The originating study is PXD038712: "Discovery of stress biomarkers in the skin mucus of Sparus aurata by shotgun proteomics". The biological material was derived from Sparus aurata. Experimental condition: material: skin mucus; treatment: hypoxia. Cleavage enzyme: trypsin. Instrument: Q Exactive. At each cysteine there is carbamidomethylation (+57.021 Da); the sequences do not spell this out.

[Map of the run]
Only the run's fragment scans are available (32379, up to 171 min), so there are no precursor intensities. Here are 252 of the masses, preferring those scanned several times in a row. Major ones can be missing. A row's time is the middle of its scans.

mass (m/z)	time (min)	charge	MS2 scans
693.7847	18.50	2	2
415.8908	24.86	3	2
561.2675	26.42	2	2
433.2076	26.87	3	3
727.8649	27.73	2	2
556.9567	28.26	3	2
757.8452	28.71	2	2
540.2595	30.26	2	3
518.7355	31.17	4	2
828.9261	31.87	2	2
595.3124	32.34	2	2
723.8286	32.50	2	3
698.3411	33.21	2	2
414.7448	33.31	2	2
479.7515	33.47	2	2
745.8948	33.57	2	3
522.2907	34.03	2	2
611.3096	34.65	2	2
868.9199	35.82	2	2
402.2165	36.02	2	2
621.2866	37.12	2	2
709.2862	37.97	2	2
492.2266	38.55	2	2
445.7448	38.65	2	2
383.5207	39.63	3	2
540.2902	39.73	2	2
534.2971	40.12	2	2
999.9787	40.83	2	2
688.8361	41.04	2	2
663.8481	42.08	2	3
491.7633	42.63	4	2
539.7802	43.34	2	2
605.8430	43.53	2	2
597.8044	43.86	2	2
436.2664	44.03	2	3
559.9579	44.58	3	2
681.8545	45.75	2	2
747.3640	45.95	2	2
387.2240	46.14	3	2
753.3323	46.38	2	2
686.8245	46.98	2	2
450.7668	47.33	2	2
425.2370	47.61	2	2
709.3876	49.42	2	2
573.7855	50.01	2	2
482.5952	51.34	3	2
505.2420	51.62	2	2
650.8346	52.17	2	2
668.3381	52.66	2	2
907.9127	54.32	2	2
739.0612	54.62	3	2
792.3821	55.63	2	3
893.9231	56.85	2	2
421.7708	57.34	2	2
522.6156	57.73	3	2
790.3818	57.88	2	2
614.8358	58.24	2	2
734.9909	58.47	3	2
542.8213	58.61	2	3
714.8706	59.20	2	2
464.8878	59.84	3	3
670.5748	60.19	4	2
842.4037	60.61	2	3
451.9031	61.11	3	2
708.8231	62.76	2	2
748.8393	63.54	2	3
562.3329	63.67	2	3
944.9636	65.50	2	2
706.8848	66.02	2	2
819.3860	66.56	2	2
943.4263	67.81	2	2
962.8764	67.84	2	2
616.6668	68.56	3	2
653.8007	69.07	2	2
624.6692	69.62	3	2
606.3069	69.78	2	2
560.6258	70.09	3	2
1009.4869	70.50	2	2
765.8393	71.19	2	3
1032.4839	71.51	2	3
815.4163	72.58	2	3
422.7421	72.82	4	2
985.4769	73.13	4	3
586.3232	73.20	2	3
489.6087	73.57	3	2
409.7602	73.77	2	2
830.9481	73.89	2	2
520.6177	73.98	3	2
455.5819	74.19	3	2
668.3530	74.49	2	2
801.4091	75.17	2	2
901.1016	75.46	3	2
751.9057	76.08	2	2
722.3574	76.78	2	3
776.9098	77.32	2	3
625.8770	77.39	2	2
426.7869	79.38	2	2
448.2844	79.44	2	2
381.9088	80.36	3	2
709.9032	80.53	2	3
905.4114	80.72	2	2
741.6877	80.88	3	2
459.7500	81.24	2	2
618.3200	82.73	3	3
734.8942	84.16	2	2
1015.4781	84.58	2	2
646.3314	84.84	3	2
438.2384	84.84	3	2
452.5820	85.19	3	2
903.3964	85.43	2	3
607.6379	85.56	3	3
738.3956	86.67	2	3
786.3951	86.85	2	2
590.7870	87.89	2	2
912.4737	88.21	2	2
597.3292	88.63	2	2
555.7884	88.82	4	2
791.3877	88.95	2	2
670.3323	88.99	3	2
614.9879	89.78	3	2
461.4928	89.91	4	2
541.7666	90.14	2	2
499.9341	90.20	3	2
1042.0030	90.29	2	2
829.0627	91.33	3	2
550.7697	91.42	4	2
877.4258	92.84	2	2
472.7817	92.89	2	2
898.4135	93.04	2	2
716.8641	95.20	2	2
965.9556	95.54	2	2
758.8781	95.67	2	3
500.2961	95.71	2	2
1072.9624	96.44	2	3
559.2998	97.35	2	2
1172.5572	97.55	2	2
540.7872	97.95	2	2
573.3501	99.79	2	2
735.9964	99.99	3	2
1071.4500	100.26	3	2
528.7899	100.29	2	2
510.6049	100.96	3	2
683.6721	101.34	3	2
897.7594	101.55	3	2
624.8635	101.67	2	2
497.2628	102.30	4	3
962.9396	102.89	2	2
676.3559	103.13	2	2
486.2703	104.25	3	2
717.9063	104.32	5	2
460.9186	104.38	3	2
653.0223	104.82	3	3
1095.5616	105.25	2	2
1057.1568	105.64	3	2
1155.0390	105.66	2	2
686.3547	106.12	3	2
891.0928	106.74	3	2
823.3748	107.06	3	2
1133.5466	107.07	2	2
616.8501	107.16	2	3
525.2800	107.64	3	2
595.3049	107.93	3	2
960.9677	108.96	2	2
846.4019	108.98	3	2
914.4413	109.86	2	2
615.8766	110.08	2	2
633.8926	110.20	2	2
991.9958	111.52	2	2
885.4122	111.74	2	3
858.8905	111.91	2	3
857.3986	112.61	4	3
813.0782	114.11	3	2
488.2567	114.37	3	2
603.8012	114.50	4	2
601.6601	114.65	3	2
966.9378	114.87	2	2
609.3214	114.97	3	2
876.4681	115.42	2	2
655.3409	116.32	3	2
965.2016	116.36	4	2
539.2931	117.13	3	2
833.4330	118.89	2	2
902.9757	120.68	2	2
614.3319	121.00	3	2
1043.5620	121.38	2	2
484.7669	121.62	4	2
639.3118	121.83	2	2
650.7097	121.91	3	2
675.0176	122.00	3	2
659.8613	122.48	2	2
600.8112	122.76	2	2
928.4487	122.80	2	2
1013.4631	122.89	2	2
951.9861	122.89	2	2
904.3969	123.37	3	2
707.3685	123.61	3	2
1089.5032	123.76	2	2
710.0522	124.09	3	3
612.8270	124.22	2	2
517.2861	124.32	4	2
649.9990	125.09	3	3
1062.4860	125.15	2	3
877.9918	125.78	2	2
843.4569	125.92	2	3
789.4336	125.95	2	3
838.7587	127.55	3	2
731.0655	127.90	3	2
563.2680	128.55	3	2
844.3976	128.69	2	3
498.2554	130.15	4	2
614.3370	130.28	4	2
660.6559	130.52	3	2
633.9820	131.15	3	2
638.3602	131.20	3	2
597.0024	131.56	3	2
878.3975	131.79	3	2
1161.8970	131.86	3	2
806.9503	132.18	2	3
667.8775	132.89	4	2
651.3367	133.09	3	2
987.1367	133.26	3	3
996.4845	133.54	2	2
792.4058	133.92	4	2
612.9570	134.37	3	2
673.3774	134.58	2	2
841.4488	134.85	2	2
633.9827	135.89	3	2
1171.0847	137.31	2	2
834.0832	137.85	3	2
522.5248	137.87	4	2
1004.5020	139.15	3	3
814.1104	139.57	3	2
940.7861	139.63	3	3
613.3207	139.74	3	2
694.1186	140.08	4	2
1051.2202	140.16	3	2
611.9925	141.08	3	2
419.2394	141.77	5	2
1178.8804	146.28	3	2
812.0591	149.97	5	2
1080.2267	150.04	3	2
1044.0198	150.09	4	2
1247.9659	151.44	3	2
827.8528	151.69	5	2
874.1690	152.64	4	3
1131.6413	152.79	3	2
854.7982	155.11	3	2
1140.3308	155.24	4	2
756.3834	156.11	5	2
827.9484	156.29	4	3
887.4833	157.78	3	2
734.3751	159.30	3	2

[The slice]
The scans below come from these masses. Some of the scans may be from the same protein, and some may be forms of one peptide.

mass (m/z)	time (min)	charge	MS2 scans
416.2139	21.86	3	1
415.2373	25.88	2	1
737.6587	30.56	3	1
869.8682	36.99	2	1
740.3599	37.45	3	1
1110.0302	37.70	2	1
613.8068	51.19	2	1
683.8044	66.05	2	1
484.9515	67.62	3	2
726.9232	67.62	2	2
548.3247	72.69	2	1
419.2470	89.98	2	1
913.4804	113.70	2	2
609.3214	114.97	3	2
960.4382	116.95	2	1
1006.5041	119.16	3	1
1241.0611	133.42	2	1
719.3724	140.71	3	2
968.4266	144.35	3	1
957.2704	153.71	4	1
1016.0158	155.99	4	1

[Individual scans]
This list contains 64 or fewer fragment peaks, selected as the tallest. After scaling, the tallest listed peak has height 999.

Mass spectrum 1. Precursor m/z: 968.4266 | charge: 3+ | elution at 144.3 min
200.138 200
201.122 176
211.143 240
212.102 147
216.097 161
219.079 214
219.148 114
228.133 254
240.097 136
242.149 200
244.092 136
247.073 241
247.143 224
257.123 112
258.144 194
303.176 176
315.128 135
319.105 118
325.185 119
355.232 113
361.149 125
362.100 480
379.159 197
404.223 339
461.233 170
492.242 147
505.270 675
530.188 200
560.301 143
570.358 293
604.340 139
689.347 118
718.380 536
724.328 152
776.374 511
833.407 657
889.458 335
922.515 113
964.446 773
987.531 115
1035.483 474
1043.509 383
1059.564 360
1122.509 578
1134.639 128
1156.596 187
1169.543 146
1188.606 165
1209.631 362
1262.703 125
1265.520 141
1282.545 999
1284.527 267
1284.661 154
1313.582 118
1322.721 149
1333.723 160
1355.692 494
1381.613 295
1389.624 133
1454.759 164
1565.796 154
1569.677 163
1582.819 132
Best candidate: DMDVSVYDFEEEQQEGLLSEVNAEK (confidence 90%)
Source protein: Transcriptional repressor CTCF (CTCF, A0A671YNQ7)
Annotation:
200.138 200 unassigned
201.122 176 unassigned
211.143 240 unassigned
212.102 147 unassigned
216.097 161 unassigned
219.079 214 a2
219.148 114 unassigned
228.133 254 unassigned
240.097 136 unassigned
242.149 200 unassigned
244.092 136 unassigned
247.073 241 b2
247.143 224 unassigned
257.123 112 unassigned
258.144 194 y2-H2O
303.176 176 unassigned
315.128 135 internal QEG
319.105 118 unassigned
325.185 119 unassigned
355.232 113 unassigned
361.149 125 unassigned
362.100 480 b3
379.159 197 unassigned
404.223 339 unassigned
461.233 170 y4
492.242 147 unassigned
505.270 675 unassigned
530.188 200 b5-H2O
560.301 143 y5
570.358 293 unassigned
604.340 139 unassigned
689.347 118 y6
718.380 536 unassigned
724.328 152 unassigned
776.374 511 y7
833.407 657 unassigned
889.458 335 y8
922.515 113 unassigned
964.446 773 unassigned
987.531 115 unassigned
1035.483 474 unassigned
1043.509 383 unassigned
1059.564 360 y10
1122.509 578 unassigned
1134.639 128 unassigned
1156.596 187 unassigned
1169.543 146 y20-H2O^2
1188.606 165 y11
1209.631 362 unassigned
1262.703 125 unassigned
1265.520 141 unassigned
1282.545 999 unassigned
1284.527 267 unassigned
1284.661 154 unassigned
1313.582 118 unassigned
1322.721 149 unassigned
1333.723 160 unassigned
1355.692 494 unassigned
1381.613 295 unassigned
1389.624 133 unassigned
1454.759 164 unassigned
1565.796 154 unassigned
1569.677 163 unassigned
1582.819 132 unassigned

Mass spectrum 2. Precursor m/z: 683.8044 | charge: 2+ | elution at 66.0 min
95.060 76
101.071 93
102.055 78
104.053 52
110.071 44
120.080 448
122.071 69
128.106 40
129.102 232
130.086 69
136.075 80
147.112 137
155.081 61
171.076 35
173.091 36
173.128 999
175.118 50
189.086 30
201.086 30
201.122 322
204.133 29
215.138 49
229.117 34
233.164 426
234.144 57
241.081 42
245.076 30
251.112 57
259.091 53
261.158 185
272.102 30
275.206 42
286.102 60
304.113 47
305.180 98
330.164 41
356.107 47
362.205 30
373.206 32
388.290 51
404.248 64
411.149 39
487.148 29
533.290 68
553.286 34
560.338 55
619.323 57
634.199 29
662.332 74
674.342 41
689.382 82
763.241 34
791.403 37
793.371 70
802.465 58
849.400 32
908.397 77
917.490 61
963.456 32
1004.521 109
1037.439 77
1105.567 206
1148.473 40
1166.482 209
Best candidate: TVEEDMEEVASK (confidence 99%)
Source protein: Ribosome quality control complex subunit NEMF (NEMF, A0A671V5B2)
Annotation:
95.060 76 unassigned
101.071 93 unassigned
102.055 78 imm(E)
104.053 52 imm(M)
110.071 44 unassigned
120.080 448 unassigned
122.071 69 unassigned
128.106 40 unassigned
129.102 232 y1-H2O
130.086 69 y1-NH3
136.075 80 unassigned
147.112 137 y1
155.081 61 unassigned
171.076 35 unassigned
173.091 36 unassigned
173.128 999 a2
175.118 50 unassigned
189.086 30 unassigned
201.086 30 unassigned
201.122 322 b2
204.133 29 unassigned
215.138 49 unassigned
229.117 34 internal VE
233.164 426 unassigned
234.144 57 y2
241.081 42 internal EE-H2O
245.076 30 internal ED
251.112 57 unassigned
259.091 53 internal EE
261.158 185 unassigned
272.102 30 unassigned
275.206 42 unassigned
286.102 60 unassigned
304.113 47 unassigned
305.180 98 y3
330.164 41 b3
356.107 47 unassigned
362.205 30 unassigned
373.206 32 unassigned
388.290 51 unassigned
404.248 64 y4
411.149 39 unassigned
487.148 29 unassigned
533.290 68 y5
553.286 34 unassigned
560.338 55 unassigned
619.323 57 unassigned
634.199 29 unassigned
662.332 74 y6
674.342 41 unassigned
689.382 82 unassigned
763.241 34 unassigned
791.403 37 unassigned
793.371 70 y7
802.465 58 unassigned
849.400 32 unassigned
908.397 77 y8
917.490 61 unassigned
963.456 32 unassigned
1004.521 109 unassigned
1037.439 77 y9
1105.567 206 unassigned
1148.473 40 y10-H2O
1166.482 209 y10
Probably mixed in: FLTSDIEGDIKK [z=2] - b2 261.16, y2 275.21, b3 362.21, y3 388.29, y5 560.34, y6 689.38, y7 802.47, y8 917.49, y9 1004.52, y10 1105.57

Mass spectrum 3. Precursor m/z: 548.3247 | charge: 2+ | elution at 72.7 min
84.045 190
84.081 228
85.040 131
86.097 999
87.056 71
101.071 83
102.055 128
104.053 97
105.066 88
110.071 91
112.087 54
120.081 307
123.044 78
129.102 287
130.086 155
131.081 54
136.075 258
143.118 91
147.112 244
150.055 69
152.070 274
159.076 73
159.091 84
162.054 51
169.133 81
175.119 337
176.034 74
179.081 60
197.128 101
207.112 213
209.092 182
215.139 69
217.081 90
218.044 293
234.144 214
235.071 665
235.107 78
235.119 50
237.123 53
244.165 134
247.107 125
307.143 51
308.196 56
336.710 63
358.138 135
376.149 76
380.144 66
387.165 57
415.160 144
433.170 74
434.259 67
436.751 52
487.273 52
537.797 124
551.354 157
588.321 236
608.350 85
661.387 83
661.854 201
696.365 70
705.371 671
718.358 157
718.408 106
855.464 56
Best candidate: none found

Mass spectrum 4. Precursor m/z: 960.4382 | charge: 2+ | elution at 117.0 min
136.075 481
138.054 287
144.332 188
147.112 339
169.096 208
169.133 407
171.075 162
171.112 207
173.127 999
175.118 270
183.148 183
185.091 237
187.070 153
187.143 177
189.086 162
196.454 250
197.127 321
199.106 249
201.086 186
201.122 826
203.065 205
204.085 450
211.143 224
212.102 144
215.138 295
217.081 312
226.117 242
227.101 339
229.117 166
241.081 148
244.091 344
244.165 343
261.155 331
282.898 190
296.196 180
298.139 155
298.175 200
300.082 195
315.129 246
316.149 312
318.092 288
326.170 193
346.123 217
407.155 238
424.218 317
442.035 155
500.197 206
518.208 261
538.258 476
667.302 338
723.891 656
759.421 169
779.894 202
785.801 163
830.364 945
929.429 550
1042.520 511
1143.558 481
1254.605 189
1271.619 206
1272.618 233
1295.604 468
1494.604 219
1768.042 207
Best candidate: SLDSDMQTLVYENYNK (confidence 99%)
Source protein: Vacuolar protein sorting-associated protein 51 homolog (VPS51, A0A671U452)
Annotation:
136.075 481 imm(Y)
138.054 287 unassigned
144.332 188 unassigned
147.112 339 y1
169.096 208 unassigned
169.133 407 unassigned
171.075 162 unassigned
171.112 207 unassigned
173.127 999 a2
175.118 270 unassigned
183.148 183 unassigned
185.091 237 unassigned
187.070 153 unassigned
187.143 177 internal TL-CO
189.086 162 unassigned
196.454 250 unassigned
197.127 321 internal TL-H2O
199.106 249 unassigned
201.086 186 unassigned
201.122 826 b2
203.065 205 internal DS
204.085 450 unassigned
211.143 224 unassigned
212.102 144 unassigned
215.138 295 internal TL
217.081 312 unassigned
226.117 242 unassigned
227.101 339 unassigned
229.117 166 internal LD
241.081 148 unassigned
244.091 344 internal EN
244.165 343 unassigned
261.155 331 y2
282.898 190 unassigned
296.196 180 unassigned
298.139 155 b3-H2O
298.175 200 unassigned
300.082 195 internal DSD-H2O
315.129 246 unassigned
316.149 312 b3
318.092 288 internal DSD
326.170 193 unassigned
346.123 217 unassigned
407.155 238 internal YEN
424.218 317 y3
442.035 155 unassigned
500.197 206 b5-H2O
518.208 261 b5
538.258 476 y4
667.302 338 y5
723.891 656 unassigned
759.421 169 unassigned
779.894 202 unassigned
785.801 163 unassigned
830.364 945 y6
929.429 550 y7
1042.520 511 y8
1143.558 481 y9
1254.605 189 y10-NH3
1271.619 206 y10
1272.618 233 y10 isotope
1295.604 468 unassigned
1494.604 219 unassigned
1768.042 207 unassigned

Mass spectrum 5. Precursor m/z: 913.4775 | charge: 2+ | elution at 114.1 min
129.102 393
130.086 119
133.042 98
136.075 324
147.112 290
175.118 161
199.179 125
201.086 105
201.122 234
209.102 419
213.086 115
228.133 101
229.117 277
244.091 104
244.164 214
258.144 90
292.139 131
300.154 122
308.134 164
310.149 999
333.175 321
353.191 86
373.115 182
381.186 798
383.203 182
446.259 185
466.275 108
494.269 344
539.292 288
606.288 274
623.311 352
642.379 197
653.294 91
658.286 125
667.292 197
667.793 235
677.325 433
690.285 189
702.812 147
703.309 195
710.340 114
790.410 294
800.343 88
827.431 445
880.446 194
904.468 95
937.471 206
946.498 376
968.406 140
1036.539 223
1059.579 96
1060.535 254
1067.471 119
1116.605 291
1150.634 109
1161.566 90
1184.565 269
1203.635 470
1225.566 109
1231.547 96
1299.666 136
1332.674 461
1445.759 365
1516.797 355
Best candidate: TAHALESGLGVIACIGEK (confidence 99%)
Source protein: Triosephosphate isomerase (TPI1, A0A671Y7U2)
Annotation:
129.102 393 y1-H2O
130.086 119 y1-NH3
133.042 98 imm(C(cam))
136.075 324 unassigned
147.112 290 y1
175.118 161 unassigned
199.179 125 unassigned
201.086 105 unassigned
201.122 234 unassigned
209.102 419 internal AH
213.086 115 unassigned
228.133 101 internal GLG
229.117 277 unassigned
244.091 104 unassigned
244.164 214 unassigned
258.144 90 y2-H2O
292.139 131 b3-H2O
300.154 122 internal IGE
308.134 164 unassigned
310.149 999 b3
333.175 321 y3
353.191 86 a4
373.115 182 unassigned
381.186 798 b4
383.203 182 unassigned
446.259 185 y4
466.275 108 a5
494.269 344 b5
539.292 288 unassigned
606.288 274 y5
623.311 352 b6
642.379 197 unassigned
653.294 91 unassigned
658.286 125 unassigned
667.292 197 unassigned
667.793 235 unassigned
677.325 433 y6
690.285 189 unassigned
702.812 147 unassigned
703.309 195 unassigned
710.340 114 b7
790.410 294 y7
800.343 88 unassigned
827.431 445 y16^2
880.446 194 b9
904.468 95 precursor-H2O^2
937.471 206 b10
946.498 376 y9
968.406 140 unassigned
1036.539 223 b11
1059.579 96 y10
1060.535 254 unassigned
1067.471 119 unassigned
1116.605 291 y11
1150.634 109 unassigned
1161.566 90 unassigned
1184.565 269 unassigned
1203.635 470 y12
1225.566 109 unassigned
1231.547 96 unassigned
1299.666 136 unassigned
1332.674 461 y13
1445.759 365 y14
1516.797 355 y15

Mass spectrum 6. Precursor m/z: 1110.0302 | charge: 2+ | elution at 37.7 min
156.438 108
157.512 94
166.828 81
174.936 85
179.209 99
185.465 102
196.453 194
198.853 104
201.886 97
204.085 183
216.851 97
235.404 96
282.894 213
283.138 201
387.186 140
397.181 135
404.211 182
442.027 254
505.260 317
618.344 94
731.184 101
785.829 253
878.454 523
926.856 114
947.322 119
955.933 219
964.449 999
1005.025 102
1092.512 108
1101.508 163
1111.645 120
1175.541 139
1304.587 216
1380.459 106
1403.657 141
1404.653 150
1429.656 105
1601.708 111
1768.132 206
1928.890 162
Best candidate: YKPANNQVECHPYLTQEK (confidence 90%)
Source protein: aldose reductase (AKR1B1, A0A671YFB2)
Annotation:
156.438 108 unassigned
157.512 94 unassigned
166.828 81 unassigned
174.936 85 unassigned
179.209 99 unassigned
185.465 102 unassigned
196.453 194 unassigned
198.853 104 unassigned
201.886 97 unassigned
204.085 183 unassigned
216.851 97 unassigned
235.404 96 unassigned
282.894 213 unassigned
283.138 201 internal PAN
387.186 140 y3-NH3
397.181 135 internal PANN
404.211 182 y3
442.027 254 unassigned
505.260 317 y4
618.344 94 y5
731.184 101 unassigned
785.829 253 unassigned
878.454 523 y7
926.856 114 unassigned
947.322 119 unassigned
955.933 219 y16-NH3^2
964.449 999 y16^2
1005.025 102 unassigned
1092.512 108 unassigned
1101.508 163 precursor-NH3^2
1111.645 120 unassigned
1175.541 139 y9
1304.587 216 y10
1380.459 106 unassigned
1403.657 141 y11
1404.653 150 y11 isotope
1429.656 105 unassigned
1601.708 111 b13
1768.132 206 unassigned
1928.890 162 unassigned

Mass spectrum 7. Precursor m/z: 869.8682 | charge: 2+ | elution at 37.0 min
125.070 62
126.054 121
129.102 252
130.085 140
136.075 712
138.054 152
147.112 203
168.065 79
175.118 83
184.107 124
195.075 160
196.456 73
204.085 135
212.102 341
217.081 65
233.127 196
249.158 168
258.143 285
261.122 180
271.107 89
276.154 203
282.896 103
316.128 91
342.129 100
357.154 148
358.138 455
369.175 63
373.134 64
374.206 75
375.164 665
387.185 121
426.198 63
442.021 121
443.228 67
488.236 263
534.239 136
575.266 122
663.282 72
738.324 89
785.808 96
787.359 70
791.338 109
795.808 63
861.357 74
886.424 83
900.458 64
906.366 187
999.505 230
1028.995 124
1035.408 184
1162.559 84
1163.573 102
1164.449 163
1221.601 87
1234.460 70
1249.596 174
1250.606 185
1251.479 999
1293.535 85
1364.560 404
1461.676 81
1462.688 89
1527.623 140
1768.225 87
Best candidate: NPYISEEDQEEEEK (confidence 99%)
Source protein: Ribosome quality control complex subunit NEMF (NEMF, A0A671V5B2)
Annotation:
125.070 62 unassigned
126.054 121 unassigned
129.102 252 y1-H2O
130.085 140 y1-NH3
136.075 712 imm(Y)
138.054 152 unassigned
147.112 203 y1
168.065 79 unassigned
175.118 83 unassigned
184.107 124 a2
195.075 160 b2-NH3
196.456 73 unassigned
204.085 135 unassigned
212.102 341 b2
217.081 65 internal SE
233.127 196 internal PY-CO
249.158 168 unassigned
258.143 285 y2-H2O
261.122 180 internal PY
271.107 89 unassigned
276.154 203 y2
282.896 103 unassigned
316.128 91 unassigned
342.129 100 unassigned
357.154 148 b3-H2O
358.138 455 b3-NH3
369.175 63 unassigned
373.134 64 internal EDQ
374.206 75 internal PYI
375.164 665 b3
387.185 121 y3-H2O
426.198 63 unassigned
442.021 121 unassigned
443.228 67 unassigned
488.236 263 unassigned
534.239 136 y4
575.266 122 unassigned
663.282 72 y5
738.324 89 unassigned
785.808 96 unassigned
787.359 70 unassigned
791.338 109 y6
795.808 63 unassigned
861.357 74 precursor-NH3^2
886.424 83 unassigned
900.458 64 unassigned
906.366 187 y7
999.505 230 unassigned
1028.995 124 unassigned
1035.408 184 y8
1162.559 84 unassigned
1163.573 102 unassigned
1164.449 163 y9
1221.601 87 unassigned
1234.460 70 y10-NH3
1249.596 174 unassigned
1250.606 185 unassigned
1251.479 999 y10
1293.535 85 unassigned
1364.560 404 y11
1461.676 81 unassigned
1462.688 89 unassigned
1527.623 140 y12
1768.225 87 unassigned

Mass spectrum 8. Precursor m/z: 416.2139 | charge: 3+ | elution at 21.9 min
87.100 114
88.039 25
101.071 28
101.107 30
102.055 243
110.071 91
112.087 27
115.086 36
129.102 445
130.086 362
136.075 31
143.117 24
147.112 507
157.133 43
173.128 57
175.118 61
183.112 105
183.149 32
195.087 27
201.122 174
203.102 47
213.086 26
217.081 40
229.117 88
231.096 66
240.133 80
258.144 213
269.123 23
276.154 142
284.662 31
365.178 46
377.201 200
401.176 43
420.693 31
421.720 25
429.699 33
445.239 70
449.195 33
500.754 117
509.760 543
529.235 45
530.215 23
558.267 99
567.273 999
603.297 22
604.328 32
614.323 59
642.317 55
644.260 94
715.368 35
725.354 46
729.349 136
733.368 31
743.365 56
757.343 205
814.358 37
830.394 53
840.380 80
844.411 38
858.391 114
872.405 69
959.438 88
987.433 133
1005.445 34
Best candidate: LDEREGGITEK (confidence 99%)
Source protein: Triosephosphate isomerase (TPI1, A0A671Y7U2)
Annotation:
87.100 114 unassigned
88.039 25 imm(D)
101.071 28 unassigned
101.107 30 imm(K)
102.055 243 imm(E)
110.071 91 unassigned
112.087 27 imm(R-NH3)
115.086 36 unassigned
129.102 445 y1-H2O
130.086 362 y1-NH3
136.075 31 unassigned
143.117 24 unassigned
147.112 507 y1
157.133 43 unassigned
173.128 57 unassigned
175.118 61 unassigned
183.112 105 unassigned
183.149 32 unassigned
195.087 27 unassigned
201.122 174 a2
203.102 47 internal TE-CO
213.086 26 internal TE-H2O
217.081 40 unassigned
229.117 88 b2
231.096 66 internal TE
240.133 80 unassigned
258.144 213 y2-H2O
269.123 23 unassigned
276.154 142 y2
284.662 31 unassigned
365.178 46 unassigned
377.201 200 y3
401.176 43 internal DER
420.693 31 unassigned
421.720 25 unassigned
429.699 33 unassigned
445.239 70 y8^2
449.195 33 unassigned
500.754 117 y9-H2O^2
509.760 543 y9^2
529.235 45 unassigned
530.215 23 internal DERE
558.267 99 y10-H2O^2
567.273 999 y10^2
603.297 22 unassigned
604.328 32 y6
614.323 59 unassigned
642.317 55 unassigned
644.260 94 unassigned
715.368 35 unassigned
725.354 46 unassigned
729.349 136 a7
733.368 31 y7
743.365 56 unassigned
757.343 205 b7
814.358 37 unassigned
830.394 53 unassigned
840.380 80 unassigned
844.411 38 unassigned
858.391 114 unassigned
872.405 69 unassigned
959.438 88 unassigned
987.433 133 unassigned
1005.445 34 unassigned

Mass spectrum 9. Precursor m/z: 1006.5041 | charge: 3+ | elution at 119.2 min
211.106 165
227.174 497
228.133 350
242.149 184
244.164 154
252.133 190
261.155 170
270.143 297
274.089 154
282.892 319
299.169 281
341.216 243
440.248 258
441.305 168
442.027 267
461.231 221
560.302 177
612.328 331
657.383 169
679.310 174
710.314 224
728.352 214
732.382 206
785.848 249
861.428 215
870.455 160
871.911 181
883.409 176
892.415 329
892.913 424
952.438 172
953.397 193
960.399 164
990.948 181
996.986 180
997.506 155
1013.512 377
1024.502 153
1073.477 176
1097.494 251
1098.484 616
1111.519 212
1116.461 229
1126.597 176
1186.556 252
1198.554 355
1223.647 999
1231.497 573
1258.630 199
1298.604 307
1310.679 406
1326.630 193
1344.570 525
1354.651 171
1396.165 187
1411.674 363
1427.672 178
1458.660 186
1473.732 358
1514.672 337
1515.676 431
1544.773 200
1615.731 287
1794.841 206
Best candidate: LINYCHSQGISVTAYSPLGSPDRPWAK (confidence 90%)
Source protein: aldose reductase (AKR1B1, A0A671YFB2)
Annotation:
211.106 165 unassigned
227.174 497 b2
228.133 350 unassigned
242.149 184 unassigned
244.164 154 unassigned
252.133 190 unassigned
261.155 170 unassigned
270.143 297 unassigned
274.089 154 unassigned
282.892 319 unassigned
299.169 281 internal QGI
341.216 243 b3
440.248 258 unassigned
441.305 168 unassigned
442.027 267 unassigned
461.231 221 unassigned
560.302 177 unassigned
612.328 331 y11^2
657.383 169 y5
679.310 174 unassigned
710.314 224 unassigned
728.352 214 b13-H2O^2
732.382 206 unassigned
785.848 249 unassigned
861.428 215 unassigned
870.455 160 unassigned
871.911 181 unassigned
883.409 176 unassigned
892.415 329 unassigned
892.913 424 unassigned
952.438 172 unassigned
953.397 193 unassigned
960.399 164 unassigned
990.948 181 unassigned
996.986 180 unassigned
997.506 155 unassigned
1013.512 377 y9
1024.502 153 unassigned
1073.477 176 b9
1097.494 251 unassigned
1098.484 616 unassigned
1111.519 212 unassigned
1116.461 229 unassigned
1126.597 176 y10
1186.556 252 b10
1198.554 355 unassigned
1223.647 999 y11
1231.497 573 unassigned
1258.630 199 unassigned
1298.604 307 unassigned
1310.679 406 y12
1326.630 193 unassigned
1344.570 525 unassigned
1354.651 171 b12-H2O
1396.165 187 y25^2
1411.674 363 unassigned
1427.672 178 b26-NH3^2
1458.660 186 unassigned
1473.732 358 unassigned
1514.672 337 unassigned
1515.676 431 unassigned
1544.773 200 unassigned
1615.731 287 unassigned
1794.841 206 b16

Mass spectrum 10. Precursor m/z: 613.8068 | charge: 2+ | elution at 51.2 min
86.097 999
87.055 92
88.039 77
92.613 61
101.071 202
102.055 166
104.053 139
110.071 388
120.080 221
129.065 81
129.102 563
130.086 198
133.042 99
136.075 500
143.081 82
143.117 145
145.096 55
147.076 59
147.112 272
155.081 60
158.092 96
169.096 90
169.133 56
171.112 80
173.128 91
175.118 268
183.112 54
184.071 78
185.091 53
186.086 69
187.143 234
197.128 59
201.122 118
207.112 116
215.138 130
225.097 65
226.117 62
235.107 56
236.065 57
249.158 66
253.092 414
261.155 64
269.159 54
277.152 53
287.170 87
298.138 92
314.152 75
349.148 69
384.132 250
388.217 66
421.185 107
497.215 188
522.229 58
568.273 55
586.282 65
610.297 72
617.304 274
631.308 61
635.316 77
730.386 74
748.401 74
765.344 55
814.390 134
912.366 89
Best candidate: DHMLIPVCNK (confidence 99%)
Source protein: Dimethylarginine dimethylaminohydrolase 1 (DDAH1, A0A671Y2H0)
Annotation:
86.097 999 imm(L/I)
87.055 92 imm(N)
88.039 77 a1
92.613 61 unassigned
101.071 202 unassigned
102.055 166 unassigned
104.053 139 imm(M)
110.071 388 imm(H)
120.080 221 unassigned
129.065 81 unassigned
129.102 563 y1-H2O
130.086 198 y1-NH3
133.042 99 imm(C(cam))
136.075 500 unassigned
143.081 82 unassigned
143.117 145 unassigned
145.096 55 unassigned
147.076 59 unassigned
147.112 272 y1
155.081 60 unassigned
158.092 96 unassigned
169.096 90 unassigned
169.133 56 unassigned
171.112 80 unassigned
173.128 91 unassigned
175.118 268 unassigned
183.112 54 unassigned
184.071 78 unassigned
185.091 53 unassigned
186.086 69 unassigned
187.143 234 unassigned
197.128 59 unassigned
201.122 118 unassigned
207.112 116 unassigned
215.138 130 unassigned
225.097 65 a2
226.117 62 unassigned
235.107 56 unassigned
236.065 57 unassigned
249.158 66 unassigned
253.092 414 b2
261.155 64 y2
269.159 54 unassigned
277.152 53 unassigned
287.170 87 unassigned
298.138 92 unassigned
314.152 75 unassigned
349.148 69 unassigned
384.132 250 b3
388.217 66 unassigned
421.185 107 y3
497.215 188 b4
522.229 58 unassigned
568.273 55 unassigned
586.282 65 unassigned
610.297 72 b5
617.304 274 y5
631.308 61 unassigned
635.316 77 unassigned
730.386 74 y6
748.401 74 unassigned
765.344 55 unassigned
814.390 134 unassigned
912.366 89 unassigned

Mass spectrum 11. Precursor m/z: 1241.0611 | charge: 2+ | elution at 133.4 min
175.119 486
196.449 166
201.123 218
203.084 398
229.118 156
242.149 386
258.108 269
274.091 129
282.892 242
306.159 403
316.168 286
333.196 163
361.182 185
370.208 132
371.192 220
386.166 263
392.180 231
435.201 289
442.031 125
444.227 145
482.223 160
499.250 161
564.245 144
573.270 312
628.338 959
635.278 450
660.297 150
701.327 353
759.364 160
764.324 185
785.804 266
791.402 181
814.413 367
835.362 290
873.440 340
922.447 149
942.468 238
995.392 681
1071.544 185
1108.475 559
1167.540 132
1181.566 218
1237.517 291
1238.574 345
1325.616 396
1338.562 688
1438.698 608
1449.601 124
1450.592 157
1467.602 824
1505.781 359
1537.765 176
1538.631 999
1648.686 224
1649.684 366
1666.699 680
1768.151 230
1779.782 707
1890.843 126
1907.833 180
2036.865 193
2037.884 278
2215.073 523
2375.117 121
Best candidate: not identified

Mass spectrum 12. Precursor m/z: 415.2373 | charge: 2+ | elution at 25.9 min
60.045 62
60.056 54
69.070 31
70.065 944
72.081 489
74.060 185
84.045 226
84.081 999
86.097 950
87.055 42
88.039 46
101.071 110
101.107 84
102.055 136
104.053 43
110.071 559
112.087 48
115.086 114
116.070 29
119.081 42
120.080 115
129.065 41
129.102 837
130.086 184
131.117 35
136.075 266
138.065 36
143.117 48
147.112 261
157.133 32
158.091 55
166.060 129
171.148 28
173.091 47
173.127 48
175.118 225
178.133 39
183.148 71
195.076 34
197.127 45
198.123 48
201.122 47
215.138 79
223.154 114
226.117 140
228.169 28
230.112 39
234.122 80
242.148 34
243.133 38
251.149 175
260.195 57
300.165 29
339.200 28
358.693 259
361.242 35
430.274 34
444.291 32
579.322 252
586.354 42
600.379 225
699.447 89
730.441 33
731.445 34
Best candidate: LHM[Oxidation]ATIK (confidence 65%)
Source protein: Coiled-coil domain containing 186 (CCDC186, A0A671WUK2), if the peptide is right
Annotation:
60.045 62 unassigned
60.056 54 unassigned
69.070 31 unassigned
70.065 944 unassigned
72.081 489 unassigned
74.060 185 imm(T)
84.045 226 unassigned
84.081 999 imm(K-NH3)
86.097 950 imm(L/I)
87.055 42 unassigned
88.039 46 unassigned
101.071 110 unassigned
101.107 84 imm(K)
102.055 136 unassigned
104.053 43 imm(M)
110.071 559 imm(H)
112.087 48 unassigned
115.086 114 unassigned
116.070 29 unassigned
119.081 42 unassigned
120.080 115 unassigned
129.065 41 unassigned
129.102 837 y1-H2O
130.086 184 y1-NH3
131.117 35 unassigned
136.075 266 unassigned
138.065 36 unassigned
143.117 48 unassigned
147.112 261 y1
157.133 32 unassigned
158.091 55 unassigned
166.060 129 unassigned
171.148 28 unassigned
173.091 47 unassigned
173.127 48 unassigned
175.118 225 unassigned
178.133 39 unassigned
183.148 71 unassigned
195.076 34 unassigned
197.127 45 unassigned
198.123 48 unassigned
201.122 47 unassigned
215.138 79 unassigned
223.154 114 a2
226.117 140 unassigned
228.169 28 unassigned
230.112 39 unassigned
234.122 80 unassigned
242.148 34 unassigned
243.133 38 unassigned
251.149 175 b2
260.195 57 y2
300.165 29 unassigned
339.200 28 unassigned
358.693 259 y6^2
361.242 35 y3
430.274 34 unassigned
444.291 32 unassigned
579.322 252 unassigned
586.354 42 unassigned
600.379 225 unassigned
699.447 89 unassigned
730.441 33 unassigned
731.445 34 unassigned

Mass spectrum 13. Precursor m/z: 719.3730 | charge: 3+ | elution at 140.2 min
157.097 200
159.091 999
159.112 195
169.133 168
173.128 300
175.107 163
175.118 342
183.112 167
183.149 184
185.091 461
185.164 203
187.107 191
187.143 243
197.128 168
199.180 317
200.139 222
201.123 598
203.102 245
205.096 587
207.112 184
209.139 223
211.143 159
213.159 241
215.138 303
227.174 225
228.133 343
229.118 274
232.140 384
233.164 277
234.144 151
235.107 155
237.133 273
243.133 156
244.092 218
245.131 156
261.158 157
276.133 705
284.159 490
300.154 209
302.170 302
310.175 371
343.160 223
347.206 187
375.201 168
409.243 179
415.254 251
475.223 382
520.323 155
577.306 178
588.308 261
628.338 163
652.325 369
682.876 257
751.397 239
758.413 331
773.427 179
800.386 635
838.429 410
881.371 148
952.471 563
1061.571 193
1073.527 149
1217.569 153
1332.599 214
Best candidate: TTVLLADINDFNSVNEVYK at M+1 (confidence 98%)
Source protein: 2-iminobutanoate/2-iminopropanoate deaminase (RIDA, A0A671TWX8)
Annotation:
157.097 200 unassigned
159.091 999 unassigned
159.112 195 unassigned
169.133 168 unassigned
173.128 300 unassigned
175.107 163 a2
175.118 342 unassigned
183.112 167 unassigned
183.149 184 unassigned
185.091 461 b2-H2O
185.164 203 unassigned
187.107 191 unassigned
187.143 243 unassigned
197.128 168 unassigned
199.180 317 unassigned
200.139 222 unassigned
201.123 598 unassigned
203.102 245 b2
205.096 587 unassigned
207.112 184 unassigned
209.139 223 unassigned
211.143 159 unassigned
213.159 241 unassigned
215.138 303 unassigned
227.174 225 unassigned
228.133 343 unassigned
229.118 274 unassigned
232.140 384 unassigned
233.164 277 unassigned
234.144 151 unassigned
235.107 155 unassigned
237.133 273 unassigned
243.133 156 unassigned
244.092 218 unassigned
245.131 156 unassigned
261.158 157 unassigned
276.133 705 unassigned
284.159 490 b3-H2O
300.154 209 internal LAD
302.170 302 b3
310.175 371 y2
343.160 223 internal DIN
347.206 187 unassigned
375.201 168 unassigned
409.243 179 y3
415.254 251 b4
475.223 382 unassigned
520.323 155 unassigned
577.306 178 unassigned
588.308 261 unassigned
628.338 163 unassigned
652.325 369 y5
682.876 257 unassigned
751.397 239 y6
758.413 331 unassigned
773.427 179 unassigned
800.386 635 unassigned
838.429 410 y7
881.371 148 unassigned
952.471 563 y8
1061.571 193 unassigned
1073.527 149 unassigned
1217.569 153 unassigned
1332.599 214 unassigned

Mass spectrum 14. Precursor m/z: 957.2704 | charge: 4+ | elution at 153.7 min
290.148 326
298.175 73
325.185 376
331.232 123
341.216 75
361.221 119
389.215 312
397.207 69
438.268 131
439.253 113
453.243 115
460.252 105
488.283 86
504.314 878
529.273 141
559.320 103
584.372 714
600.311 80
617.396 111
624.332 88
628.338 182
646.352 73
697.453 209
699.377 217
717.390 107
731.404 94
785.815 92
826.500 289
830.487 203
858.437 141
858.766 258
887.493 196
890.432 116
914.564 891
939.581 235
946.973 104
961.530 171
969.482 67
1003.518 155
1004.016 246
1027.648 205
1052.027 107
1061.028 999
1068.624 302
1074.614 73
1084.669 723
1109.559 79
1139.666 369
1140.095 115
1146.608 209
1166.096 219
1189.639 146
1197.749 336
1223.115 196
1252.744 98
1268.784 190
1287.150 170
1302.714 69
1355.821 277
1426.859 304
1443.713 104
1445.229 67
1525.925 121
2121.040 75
Best candidate: no reliable match

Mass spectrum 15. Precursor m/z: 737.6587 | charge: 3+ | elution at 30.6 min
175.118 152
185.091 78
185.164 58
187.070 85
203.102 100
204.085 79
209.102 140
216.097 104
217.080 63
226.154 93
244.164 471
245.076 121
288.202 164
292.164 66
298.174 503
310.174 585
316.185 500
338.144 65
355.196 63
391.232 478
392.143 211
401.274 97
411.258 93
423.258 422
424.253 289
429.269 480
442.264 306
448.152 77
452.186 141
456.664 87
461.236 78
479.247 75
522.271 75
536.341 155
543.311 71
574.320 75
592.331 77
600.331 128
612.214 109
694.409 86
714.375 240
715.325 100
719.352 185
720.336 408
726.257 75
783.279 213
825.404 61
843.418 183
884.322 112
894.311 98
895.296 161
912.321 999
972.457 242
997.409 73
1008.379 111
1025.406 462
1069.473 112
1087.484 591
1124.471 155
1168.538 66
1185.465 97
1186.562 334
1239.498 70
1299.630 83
Best candidate: HAENCNGEIVDEENGTPTPK (confidence 99%)
Source protein: Transcriptional repressor CTCF (CTCF, A0A671YNQ7)
Annotation:
175.118 152 unassigned
185.091 78 unassigned
185.164 58 unassigned
187.070 85 internal GE
203.102 100 unassigned
204.085 79 unassigned
209.102 140 b2
216.097 104 unassigned
217.080 63 internal DE-CO
226.154 93 y2-H2O
244.164 471 y2
245.076 121 internal DE
288.202 164 unassigned
292.164 66 unassigned
298.174 503 unassigned
310.174 585 unassigned
316.185 500 unassigned
338.144 65 b3
355.196 63 unassigned
391.232 478 unassigned
392.143 211 b7^2
401.274 97 unassigned
411.258 93 unassigned
423.258 422 unassigned
424.253 289 y4-H2O
429.269 480 unassigned
442.264 306 y4
448.152 77 b8-NH3^2
452.186 141 b4
456.664 87 b8^2
461.236 78 unassigned
479.247 75 unassigned
522.271 75 unassigned
536.341 155 unassigned
543.311 71 y5
574.320 75 unassigned
592.331 77 unassigned
600.331 128 y6
612.214 109 b5
694.409 86 unassigned
714.375 240 y7
715.325 100 unassigned
719.352 185 unassigned
720.336 408 unassigned
726.257 75 b6
783.279 213 b7
825.404 61 y8-H2O
843.418 183 y8
884.322 112 a8
894.311 98 b8-H2O
895.296 161 b8-NH3
912.321 999 b8
972.457 242 y9
997.409 73 a9
1008.379 111 b9-NH3
1025.406 462 b9
1069.473 112 y10-H2O
1087.484 591 y10
1124.471 155 b10
1168.538 66 y11-H2O
1185.465 97 unassigned
1186.562 334 y11
1239.498 70 b11
1299.630 83 y12

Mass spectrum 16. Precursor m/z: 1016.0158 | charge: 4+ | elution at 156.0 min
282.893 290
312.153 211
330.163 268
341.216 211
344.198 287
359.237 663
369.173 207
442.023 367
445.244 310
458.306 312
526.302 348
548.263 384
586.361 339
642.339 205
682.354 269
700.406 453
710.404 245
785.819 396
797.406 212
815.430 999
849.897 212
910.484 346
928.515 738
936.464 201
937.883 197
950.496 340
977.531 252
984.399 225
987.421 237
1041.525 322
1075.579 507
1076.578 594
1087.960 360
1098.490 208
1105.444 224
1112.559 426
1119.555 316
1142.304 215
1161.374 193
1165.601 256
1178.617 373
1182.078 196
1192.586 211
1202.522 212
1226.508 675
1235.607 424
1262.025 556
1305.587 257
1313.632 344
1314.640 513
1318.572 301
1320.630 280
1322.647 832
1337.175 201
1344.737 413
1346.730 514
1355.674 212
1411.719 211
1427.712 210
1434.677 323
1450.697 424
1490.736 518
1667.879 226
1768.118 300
Best candidate: MVLTVEPGIYFINHLLDQALANSAQSCFIDNQVLAR (confidence 90%)
Source protein: Xaa-Pro dipeptidase (PEPD, A0A671XC45)
Annotation:
282.893 290 unassigned
312.153 211 internal TVE-H2O
330.163 268 internal TVE
341.216 211 internal QVL
344.198 287 b3
359.237 663 y3
369.173 207 unassigned
442.023 367 unassigned
445.244 310 b4
458.306 312 y4
526.302 348 b5-H2O
548.263 384 unassigned
586.361 339 y5
642.339 205 unassigned
682.354 269 unassigned
700.406 453 y6
710.404 245 unassigned
785.819 396 unassigned
797.406 212 unassigned
815.430 999 y7
849.897 212 unassigned
910.484 346 unassigned
928.515 738 y8
936.464 201 unassigned
937.883 197 unassigned
950.496 340 unassigned
977.531 252 unassigned
984.399 225 unassigned
987.421 237 unassigned
1041.525 322 unassigned
1075.579 507 y9
1076.578 594 y9 isotope
1087.960 360 unassigned
1098.490 208 unassigned
1105.444 224 unassigned
1112.559 426 unassigned
1119.555 316 unassigned
1142.304 215 unassigned
1161.374 193 unassigned
1165.601 256 unassigned
1178.617 373 unassigned
1182.078 196 unassigned
1192.586 211 unassigned
1202.522 212 unassigned
1226.508 675 unassigned
1235.607 424 y10
1262.025 556 unassigned
1305.587 257 unassigned
1313.632 344 unassigned
1314.640 513 unassigned
1318.572 301 unassigned
1320.630 280 unassigned
1322.647 832 y11
1337.175 201 unassigned
1344.737 413 unassigned
1346.730 514 unassigned
1355.674 212 unassigned
1411.719 211 unassigned
1427.712 210 unassigned
1434.677 323 unassigned
1450.697 424 y12
1490.736 518 unassigned
1667.879 226 unassigned
1768.118 300 unassigned

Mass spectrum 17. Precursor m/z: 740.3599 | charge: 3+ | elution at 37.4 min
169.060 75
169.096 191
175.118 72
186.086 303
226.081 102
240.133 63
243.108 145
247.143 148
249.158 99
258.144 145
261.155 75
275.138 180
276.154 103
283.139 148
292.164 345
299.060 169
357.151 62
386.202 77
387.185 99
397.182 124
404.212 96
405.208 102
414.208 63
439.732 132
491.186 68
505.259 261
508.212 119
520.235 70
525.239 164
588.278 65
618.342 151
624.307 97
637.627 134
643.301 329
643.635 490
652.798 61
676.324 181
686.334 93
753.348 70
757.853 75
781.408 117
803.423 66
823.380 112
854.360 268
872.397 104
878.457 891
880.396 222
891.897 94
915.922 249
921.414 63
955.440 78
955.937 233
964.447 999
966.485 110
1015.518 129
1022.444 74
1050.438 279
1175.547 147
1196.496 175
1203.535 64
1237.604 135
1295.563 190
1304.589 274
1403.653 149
The same neutral mass as scan 6, at another charge and at about the same time. Recurring here: scan 6's y3, y4, y5, y7, y9, y10, y11 and y16^2.
Best candidate: YKPANNQVECHPYLTQEK (confidence 99%)
Source protein: aldose reductase (AKR1B1, A0A671YFB2)
Annotation:
169.060 75 unassigned
169.096 191 internal PA
175.118 72 unassigned
186.086 303 internal AN
226.081 102 unassigned
240.133 63 unassigned
243.108 145 internal NQ
247.143 148 unassigned
249.158 99 unassigned
258.144 145 y2-H2O
261.155 75 unassigned
275.138 180 b2-NH3
276.154 103 y2
283.139 148 internal PAN
292.164 345 b2
299.060 169 unassigned
357.151 62 internal NNQ
386.202 77 y3-H2O
387.185 99 y3-NH3
397.182 124 internal PANN
404.212 96 y3
405.208 102 unassigned
414.208 63 unassigned
439.732 132 y7^2
491.186 68 unassigned
505.259 261 y4
508.212 119 unassigned
520.235 70 unassigned
525.239 164 internal PANNQ
588.278 65 y9^2
618.342 151 y5
624.307 97 internal PANNQV
637.627 134 unassigned
643.301 329 y16^3
643.635 490 y16^3 isotope
652.798 61 y10^2
676.324 181 unassigned
686.334 93 unassigned
753.348 70 unassigned
757.853 75 y12-NH3^2
781.408 117 y6
803.423 66 unassigned
823.380 112 y13^2
854.360 268 unassigned
872.397 104 unassigned
878.457 891 y7
880.396 222 y14^2
891.897 94 unassigned
915.922 249 y15^2
921.414 63 unassigned
955.440 78 y16-H2O^2
955.937 233 y16-NH3^2
964.447 999 y16^2
966.485 110 unassigned
1015.518 129 y8
1022.444 74 unassigned
1050.438 279 unassigned
1175.547 147 y9
1196.496 175 unassigned
1203.535 64 unassigned
1237.604 135 unassigned
1295.563 190 unassigned
1304.589 274 y10
1403.653 149 y11

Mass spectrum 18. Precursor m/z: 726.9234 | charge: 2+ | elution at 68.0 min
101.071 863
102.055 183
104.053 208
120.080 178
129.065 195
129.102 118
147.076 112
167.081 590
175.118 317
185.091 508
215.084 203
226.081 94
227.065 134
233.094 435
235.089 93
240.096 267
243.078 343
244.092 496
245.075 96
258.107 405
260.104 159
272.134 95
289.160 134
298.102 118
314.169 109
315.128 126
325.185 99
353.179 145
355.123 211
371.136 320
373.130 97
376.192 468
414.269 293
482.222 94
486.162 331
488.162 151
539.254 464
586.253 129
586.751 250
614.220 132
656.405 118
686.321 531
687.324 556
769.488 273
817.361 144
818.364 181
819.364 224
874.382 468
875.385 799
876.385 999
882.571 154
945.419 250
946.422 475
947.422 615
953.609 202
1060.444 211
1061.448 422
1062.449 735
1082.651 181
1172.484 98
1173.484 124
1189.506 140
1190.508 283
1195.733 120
Best candidate: EQIEAILNKPGLK (confidence 90%)
Source protein: aldose reductase (AKR1B1, A0A671YFB2)
Annotation:
101.071 863 imm(Q)
102.055 183 a1
104.053 208 unassigned
120.080 178 unassigned
129.065 195 unassigned
129.102 118 y1-H2O
147.076 112 unassigned
167.081 590 unassigned
175.118 317 unassigned
185.091 508 unassigned
215.084 203 unassigned
226.081 94 unassigned
227.065 134 unassigned
233.094 435 unassigned
235.089 93 unassigned
240.096 267 b2-H2O
243.078 343 unassigned
244.092 496 unassigned
245.075 96 unassigned
258.107 405 b2
260.104 159 unassigned
272.134 95 unassigned
289.160 134 unassigned
298.102 118 unassigned
314.169 109 unassigned
315.128 126 unassigned
325.185 99 unassigned
353.179 145 b3-H2O
355.123 211 unassigned
371.136 320 unassigned
373.130 97 unassigned
376.192 468 unassigned
414.269 293 y4
482.222 94 b4-H2O
486.162 331 unassigned
488.162 151 unassigned
539.254 464 unassigned
586.253 129 unassigned
586.751 250 unassigned
614.220 132 unassigned
656.405 118 y6
686.321 531 unassigned
687.324 556 unassigned
769.488 273 y7
817.361 144 unassigned
818.364 181 unassigned
819.364 224 unassigned
874.382 468 unassigned
875.385 799 unassigned
876.385 999 unassigned
882.571 154 y8
945.419 250 unassigned
946.422 475 unassigned
947.422 615 unassigned
953.609 202 y9
1060.444 211 unassigned
1061.448 422 unassigned
1062.449 735 unassigned
1082.651 181 y10
1172.484 98 unassigned
1173.484 124 unassigned
1189.506 140 unassigned
1190.508 283 unassigned
1195.733 120 y11

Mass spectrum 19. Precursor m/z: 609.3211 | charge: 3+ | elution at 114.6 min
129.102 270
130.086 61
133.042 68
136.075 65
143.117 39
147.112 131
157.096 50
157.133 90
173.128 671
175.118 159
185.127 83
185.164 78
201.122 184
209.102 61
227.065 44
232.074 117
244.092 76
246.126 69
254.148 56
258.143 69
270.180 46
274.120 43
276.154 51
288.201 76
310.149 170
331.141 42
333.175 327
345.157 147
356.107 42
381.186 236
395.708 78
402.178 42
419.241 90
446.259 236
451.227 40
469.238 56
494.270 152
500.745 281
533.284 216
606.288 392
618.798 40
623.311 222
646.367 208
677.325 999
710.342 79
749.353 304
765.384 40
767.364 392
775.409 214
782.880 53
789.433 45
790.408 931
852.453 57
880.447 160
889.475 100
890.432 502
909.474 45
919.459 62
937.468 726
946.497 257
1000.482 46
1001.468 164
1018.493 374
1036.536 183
Same neutral mass as scan 5, at another charge. Shared peaks include that scan's b11, y1, y3, y4, y5, y6, y7 and y9.
Best candidate: TAHALESGLGVIACIGEK (confidence 99%)
Source protein: Triosephosphate isomerase (TPI1, A0A671Y7U2)
Annotation:
129.102 270 y1-H2O
130.086 61 y1-NH3
133.042 68 imm(C(cam))
136.075 65 unassigned
143.117 39 unassigned
147.112 131 y1
157.096 50 internal GV
157.133 90 internal AL-CO
173.128 671 unassigned
175.118 159 unassigned
185.127 83 internal AL
185.164 78 unassigned
201.122 184 unassigned
209.102 61 internal AH
227.065 44 unassigned
232.074 117 internal AC
244.092 76 unassigned
246.126 69 internal CI-CO
254.148 56 unassigned
258.143 69 y2-H2O
270.180 46 internal LGV
274.120 43 internal CI
276.154 51 y2
288.201 76 unassigned
310.149 170 b3
331.141 42 internal CIG
333.175 327 y3
345.157 147 internal IAC
356.107 42 unassigned
381.186 236 b4
395.708 78 y7^2
402.178 42 internal ACIG
419.241 90 unassigned
446.259 236 y4
451.227 40 internal HALE
469.238 56 b10^2
494.270 152 b5
500.745 281 unassigned
533.284 216 unassigned
606.288 392 y5
618.798 40 unassigned
623.311 222 b6
646.367 208 unassigned
677.325 999 y6
710.342 79 b7
749.353 304 b8-H2O
765.384 40 unassigned
767.364 392 b8
775.409 214 unassigned
782.880 53 unassigned
789.433 45 unassigned
790.408 931 y7
852.453 57 a9
880.447 160 b9
889.475 100 y8
890.432 502 unassigned
909.474 45 a10
919.459 62 b10-H2O
937.468 726 b10
946.497 257 y9
1000.482 46 unassigned
1001.468 164 unassigned
1018.493 374 unassigned
1036.536 183 b11

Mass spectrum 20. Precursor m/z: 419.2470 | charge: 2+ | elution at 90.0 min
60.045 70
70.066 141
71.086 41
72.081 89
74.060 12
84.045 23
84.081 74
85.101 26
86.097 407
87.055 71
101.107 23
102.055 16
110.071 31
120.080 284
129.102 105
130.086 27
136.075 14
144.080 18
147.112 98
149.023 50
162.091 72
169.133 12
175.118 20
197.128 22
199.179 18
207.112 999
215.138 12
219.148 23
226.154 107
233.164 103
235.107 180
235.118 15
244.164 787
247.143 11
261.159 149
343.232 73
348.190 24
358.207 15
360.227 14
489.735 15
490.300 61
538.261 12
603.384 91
Best candidate: SFLFVPK (confidence 99%)
Source protein: Xaa-Pro dipeptidase (PEPD, A0A671XC45)
Annotation:
60.045 70 a1
70.066 141 imm(P)
71.086 41 unassigned
72.081 89 imm(V)
74.060 12 unassigned
84.045 23 unassigned
84.081 74 imm(K-NH3)
85.101 26 unassigned
86.097 407 imm(L/I)
87.055 71 unassigned
101.107 23 imm(K)
102.055 16 unassigned
110.071 31 unassigned
120.080 284 imm(F)
129.102 105 y1-H2O
130.086 27 y1-NH3
136.075 14 unassigned
144.080 18 unassigned
147.112 98 y1
149.023 50 unassigned
162.091 72 unassigned
169.133 12 internal VP-CO
175.118 20 unassigned
197.128 22 internal VP
199.179 18 unassigned
207.112 999 a2
215.138 12 unassigned
219.148 23 internal FV-CO
226.154 107 y2-H2O
233.164 103 internal FL-CO
235.107 180 b2
235.118 15 unassigned
244.164 787 y2
247.143 11 internal FV
261.159 149 internal FL
343.232 73 y3
348.190 24 b3
358.207 15 unassigned
360.227 14 internal LFV
489.735 15 unassigned
490.300 61 y4
538.261 12 unassigned
603.384 91 y5

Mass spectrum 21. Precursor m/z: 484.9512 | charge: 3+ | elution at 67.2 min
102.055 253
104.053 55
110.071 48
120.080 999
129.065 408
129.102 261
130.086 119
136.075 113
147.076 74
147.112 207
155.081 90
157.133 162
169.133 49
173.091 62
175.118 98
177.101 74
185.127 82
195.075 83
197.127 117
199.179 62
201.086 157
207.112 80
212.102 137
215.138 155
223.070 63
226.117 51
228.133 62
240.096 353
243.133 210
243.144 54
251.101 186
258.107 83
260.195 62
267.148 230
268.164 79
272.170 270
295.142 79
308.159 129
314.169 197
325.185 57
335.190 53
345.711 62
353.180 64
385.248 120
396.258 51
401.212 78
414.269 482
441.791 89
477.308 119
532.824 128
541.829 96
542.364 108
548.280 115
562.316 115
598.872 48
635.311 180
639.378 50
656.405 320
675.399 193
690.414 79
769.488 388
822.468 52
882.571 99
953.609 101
Same neutral mass as scan 18, at another charge. Shared peaks include scan 18's b2, y4, y6, y7, y8 and y9.
Best candidate: EQIEAILNKPGLK (confidence 99%)
Source protein: aldose reductase (AKR1B1, A0A671YFB2)
Annotation:
102.055 253 a1
104.053 55 unassigned
110.071 48 unassigned
120.080 999 unassigned
129.065 408 unassigned
129.102 261 y1-H2O
130.086 119 y1-NH3
136.075 113 unassigned
147.076 74 unassigned
147.112 207 y1
155.081 90 unassigned
157.133 162 unassigned
169.133 49 unassigned
173.091 62 unassigned
175.118 98 unassigned
177.101 74 unassigned
185.127 82 unassigned
195.075 83 unassigned
197.127 117 unassigned
199.179 62 unassigned
201.086 157 unassigned
207.112 80 unassigned
212.102 137 unassigned
215.138 155 unassigned
223.070 63 unassigned
226.117 51 unassigned
228.133 62 unassigned
240.096 353 b2-H2O
243.133 210 unassigned
243.144 54 unassigned
251.101 186 unassigned
258.107 83 b2
260.195 62 y2
267.148 230 unassigned
268.164 79 internal PGL
272.170 270 unassigned
295.142 79 unassigned
308.159 129 unassigned
314.169 197 internal IEA
325.185 57 unassigned
335.190 53 unassigned
345.711 62 unassigned
353.180 64 b3-H2O
385.248 120 y7^2
396.258 51 y4-H2O
401.212 78 unassigned
414.269 482 y4
441.791 89 y8^2
477.308 119 y9^2
532.824 128 y10-H2O^2
541.829 96 y10^2
542.364 108 y5
548.280 115 unassigned
562.316 115 unassigned
598.872 48 unassigned
635.311 180 unassigned
639.378 50 y6-NH3
656.405 320 y6
675.399 193 unassigned
690.414 79 unassigned
769.488 388 y7
822.468 52 unassigned
882.571 99 y8
953.609 101 y9

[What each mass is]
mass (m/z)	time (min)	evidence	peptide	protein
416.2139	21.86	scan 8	LDEREGGITEK	TPI1
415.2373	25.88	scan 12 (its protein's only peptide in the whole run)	LHM[Oxidation]ATIK (uncertain)	CCDC186, if the peptide is right (rests on one peptide)
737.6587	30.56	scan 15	HAENCNGEIVDEENGTPTPK	CTCF
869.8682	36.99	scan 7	NPYISEEDQEEEEK	NEMF
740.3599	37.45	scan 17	YKPANNQVECHPYLTQEK	AKR1B1
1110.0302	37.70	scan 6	YKPANNQVECHPYLTQEK	AKR1B1
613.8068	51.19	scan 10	DHMLIPVCNK	DDAH1
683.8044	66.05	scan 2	TVEEDMEEVASK	NEMF
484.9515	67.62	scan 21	EQIEAILNKPGLK	AKR1B1
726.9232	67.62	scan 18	EQIEAILNKPGLK	AKR1B1
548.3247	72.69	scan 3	unassigned	-
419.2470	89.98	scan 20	SFLFVPK	PEPD
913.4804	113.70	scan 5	TAHALESGLGVIACIGEK	TPI1
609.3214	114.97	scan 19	TAHALESGLGVIACIGEK	TPI1
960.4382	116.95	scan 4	SLDSDMQTLVYENYNK	VPS51
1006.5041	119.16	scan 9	LINYCHSQGISVTAYSPLGSPDRPWAK	AKR1B1
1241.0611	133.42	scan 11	unassigned	-
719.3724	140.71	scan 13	TTVLLADINDFNSVNEVYK at M+1	RIDA
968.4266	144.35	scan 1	DMDVSVYDFEEEQQEGLLSEVNAEK	CTCF
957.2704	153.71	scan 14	unassigned	-
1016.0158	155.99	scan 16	MVLTVEPGIYFINHLLDQALANSAQSCFIDNQVLAR	PEPD

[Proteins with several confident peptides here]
- Scans 1 and 15: 2 peptides of Transcriptional repressor CTCF (CTCF, A0A671YNQ7). These scans cover residues 225-249 and 578-597 of its 762 residues.
- Scans 2 and 7: 2 peptides of Ribosome quality control complex subunit NEMF (NEMF, A0A671V5B2). These scans cover residues 413-426 and 670-681 of its 1073 residues.
- Scans 5, 8 and 19: 2 peptides of Triosephosphate isomerase (TPI1, A0A671Y7U2). These scans cover residues 103-131 of its 238 residues.
- Scans 6, 9, 17, 18 and 21: 3 peptides of aldose reductase (AKR1B1, A0A671YFB2). These scans cover residues 181-238 of its 332 residues.
- Scans 16 and 20: 2 peptides of Xaa-Pro dipeptidase (PEPD, A0A671XC45). These scans cover residues 93-99 and 407-442 of its 494 residues.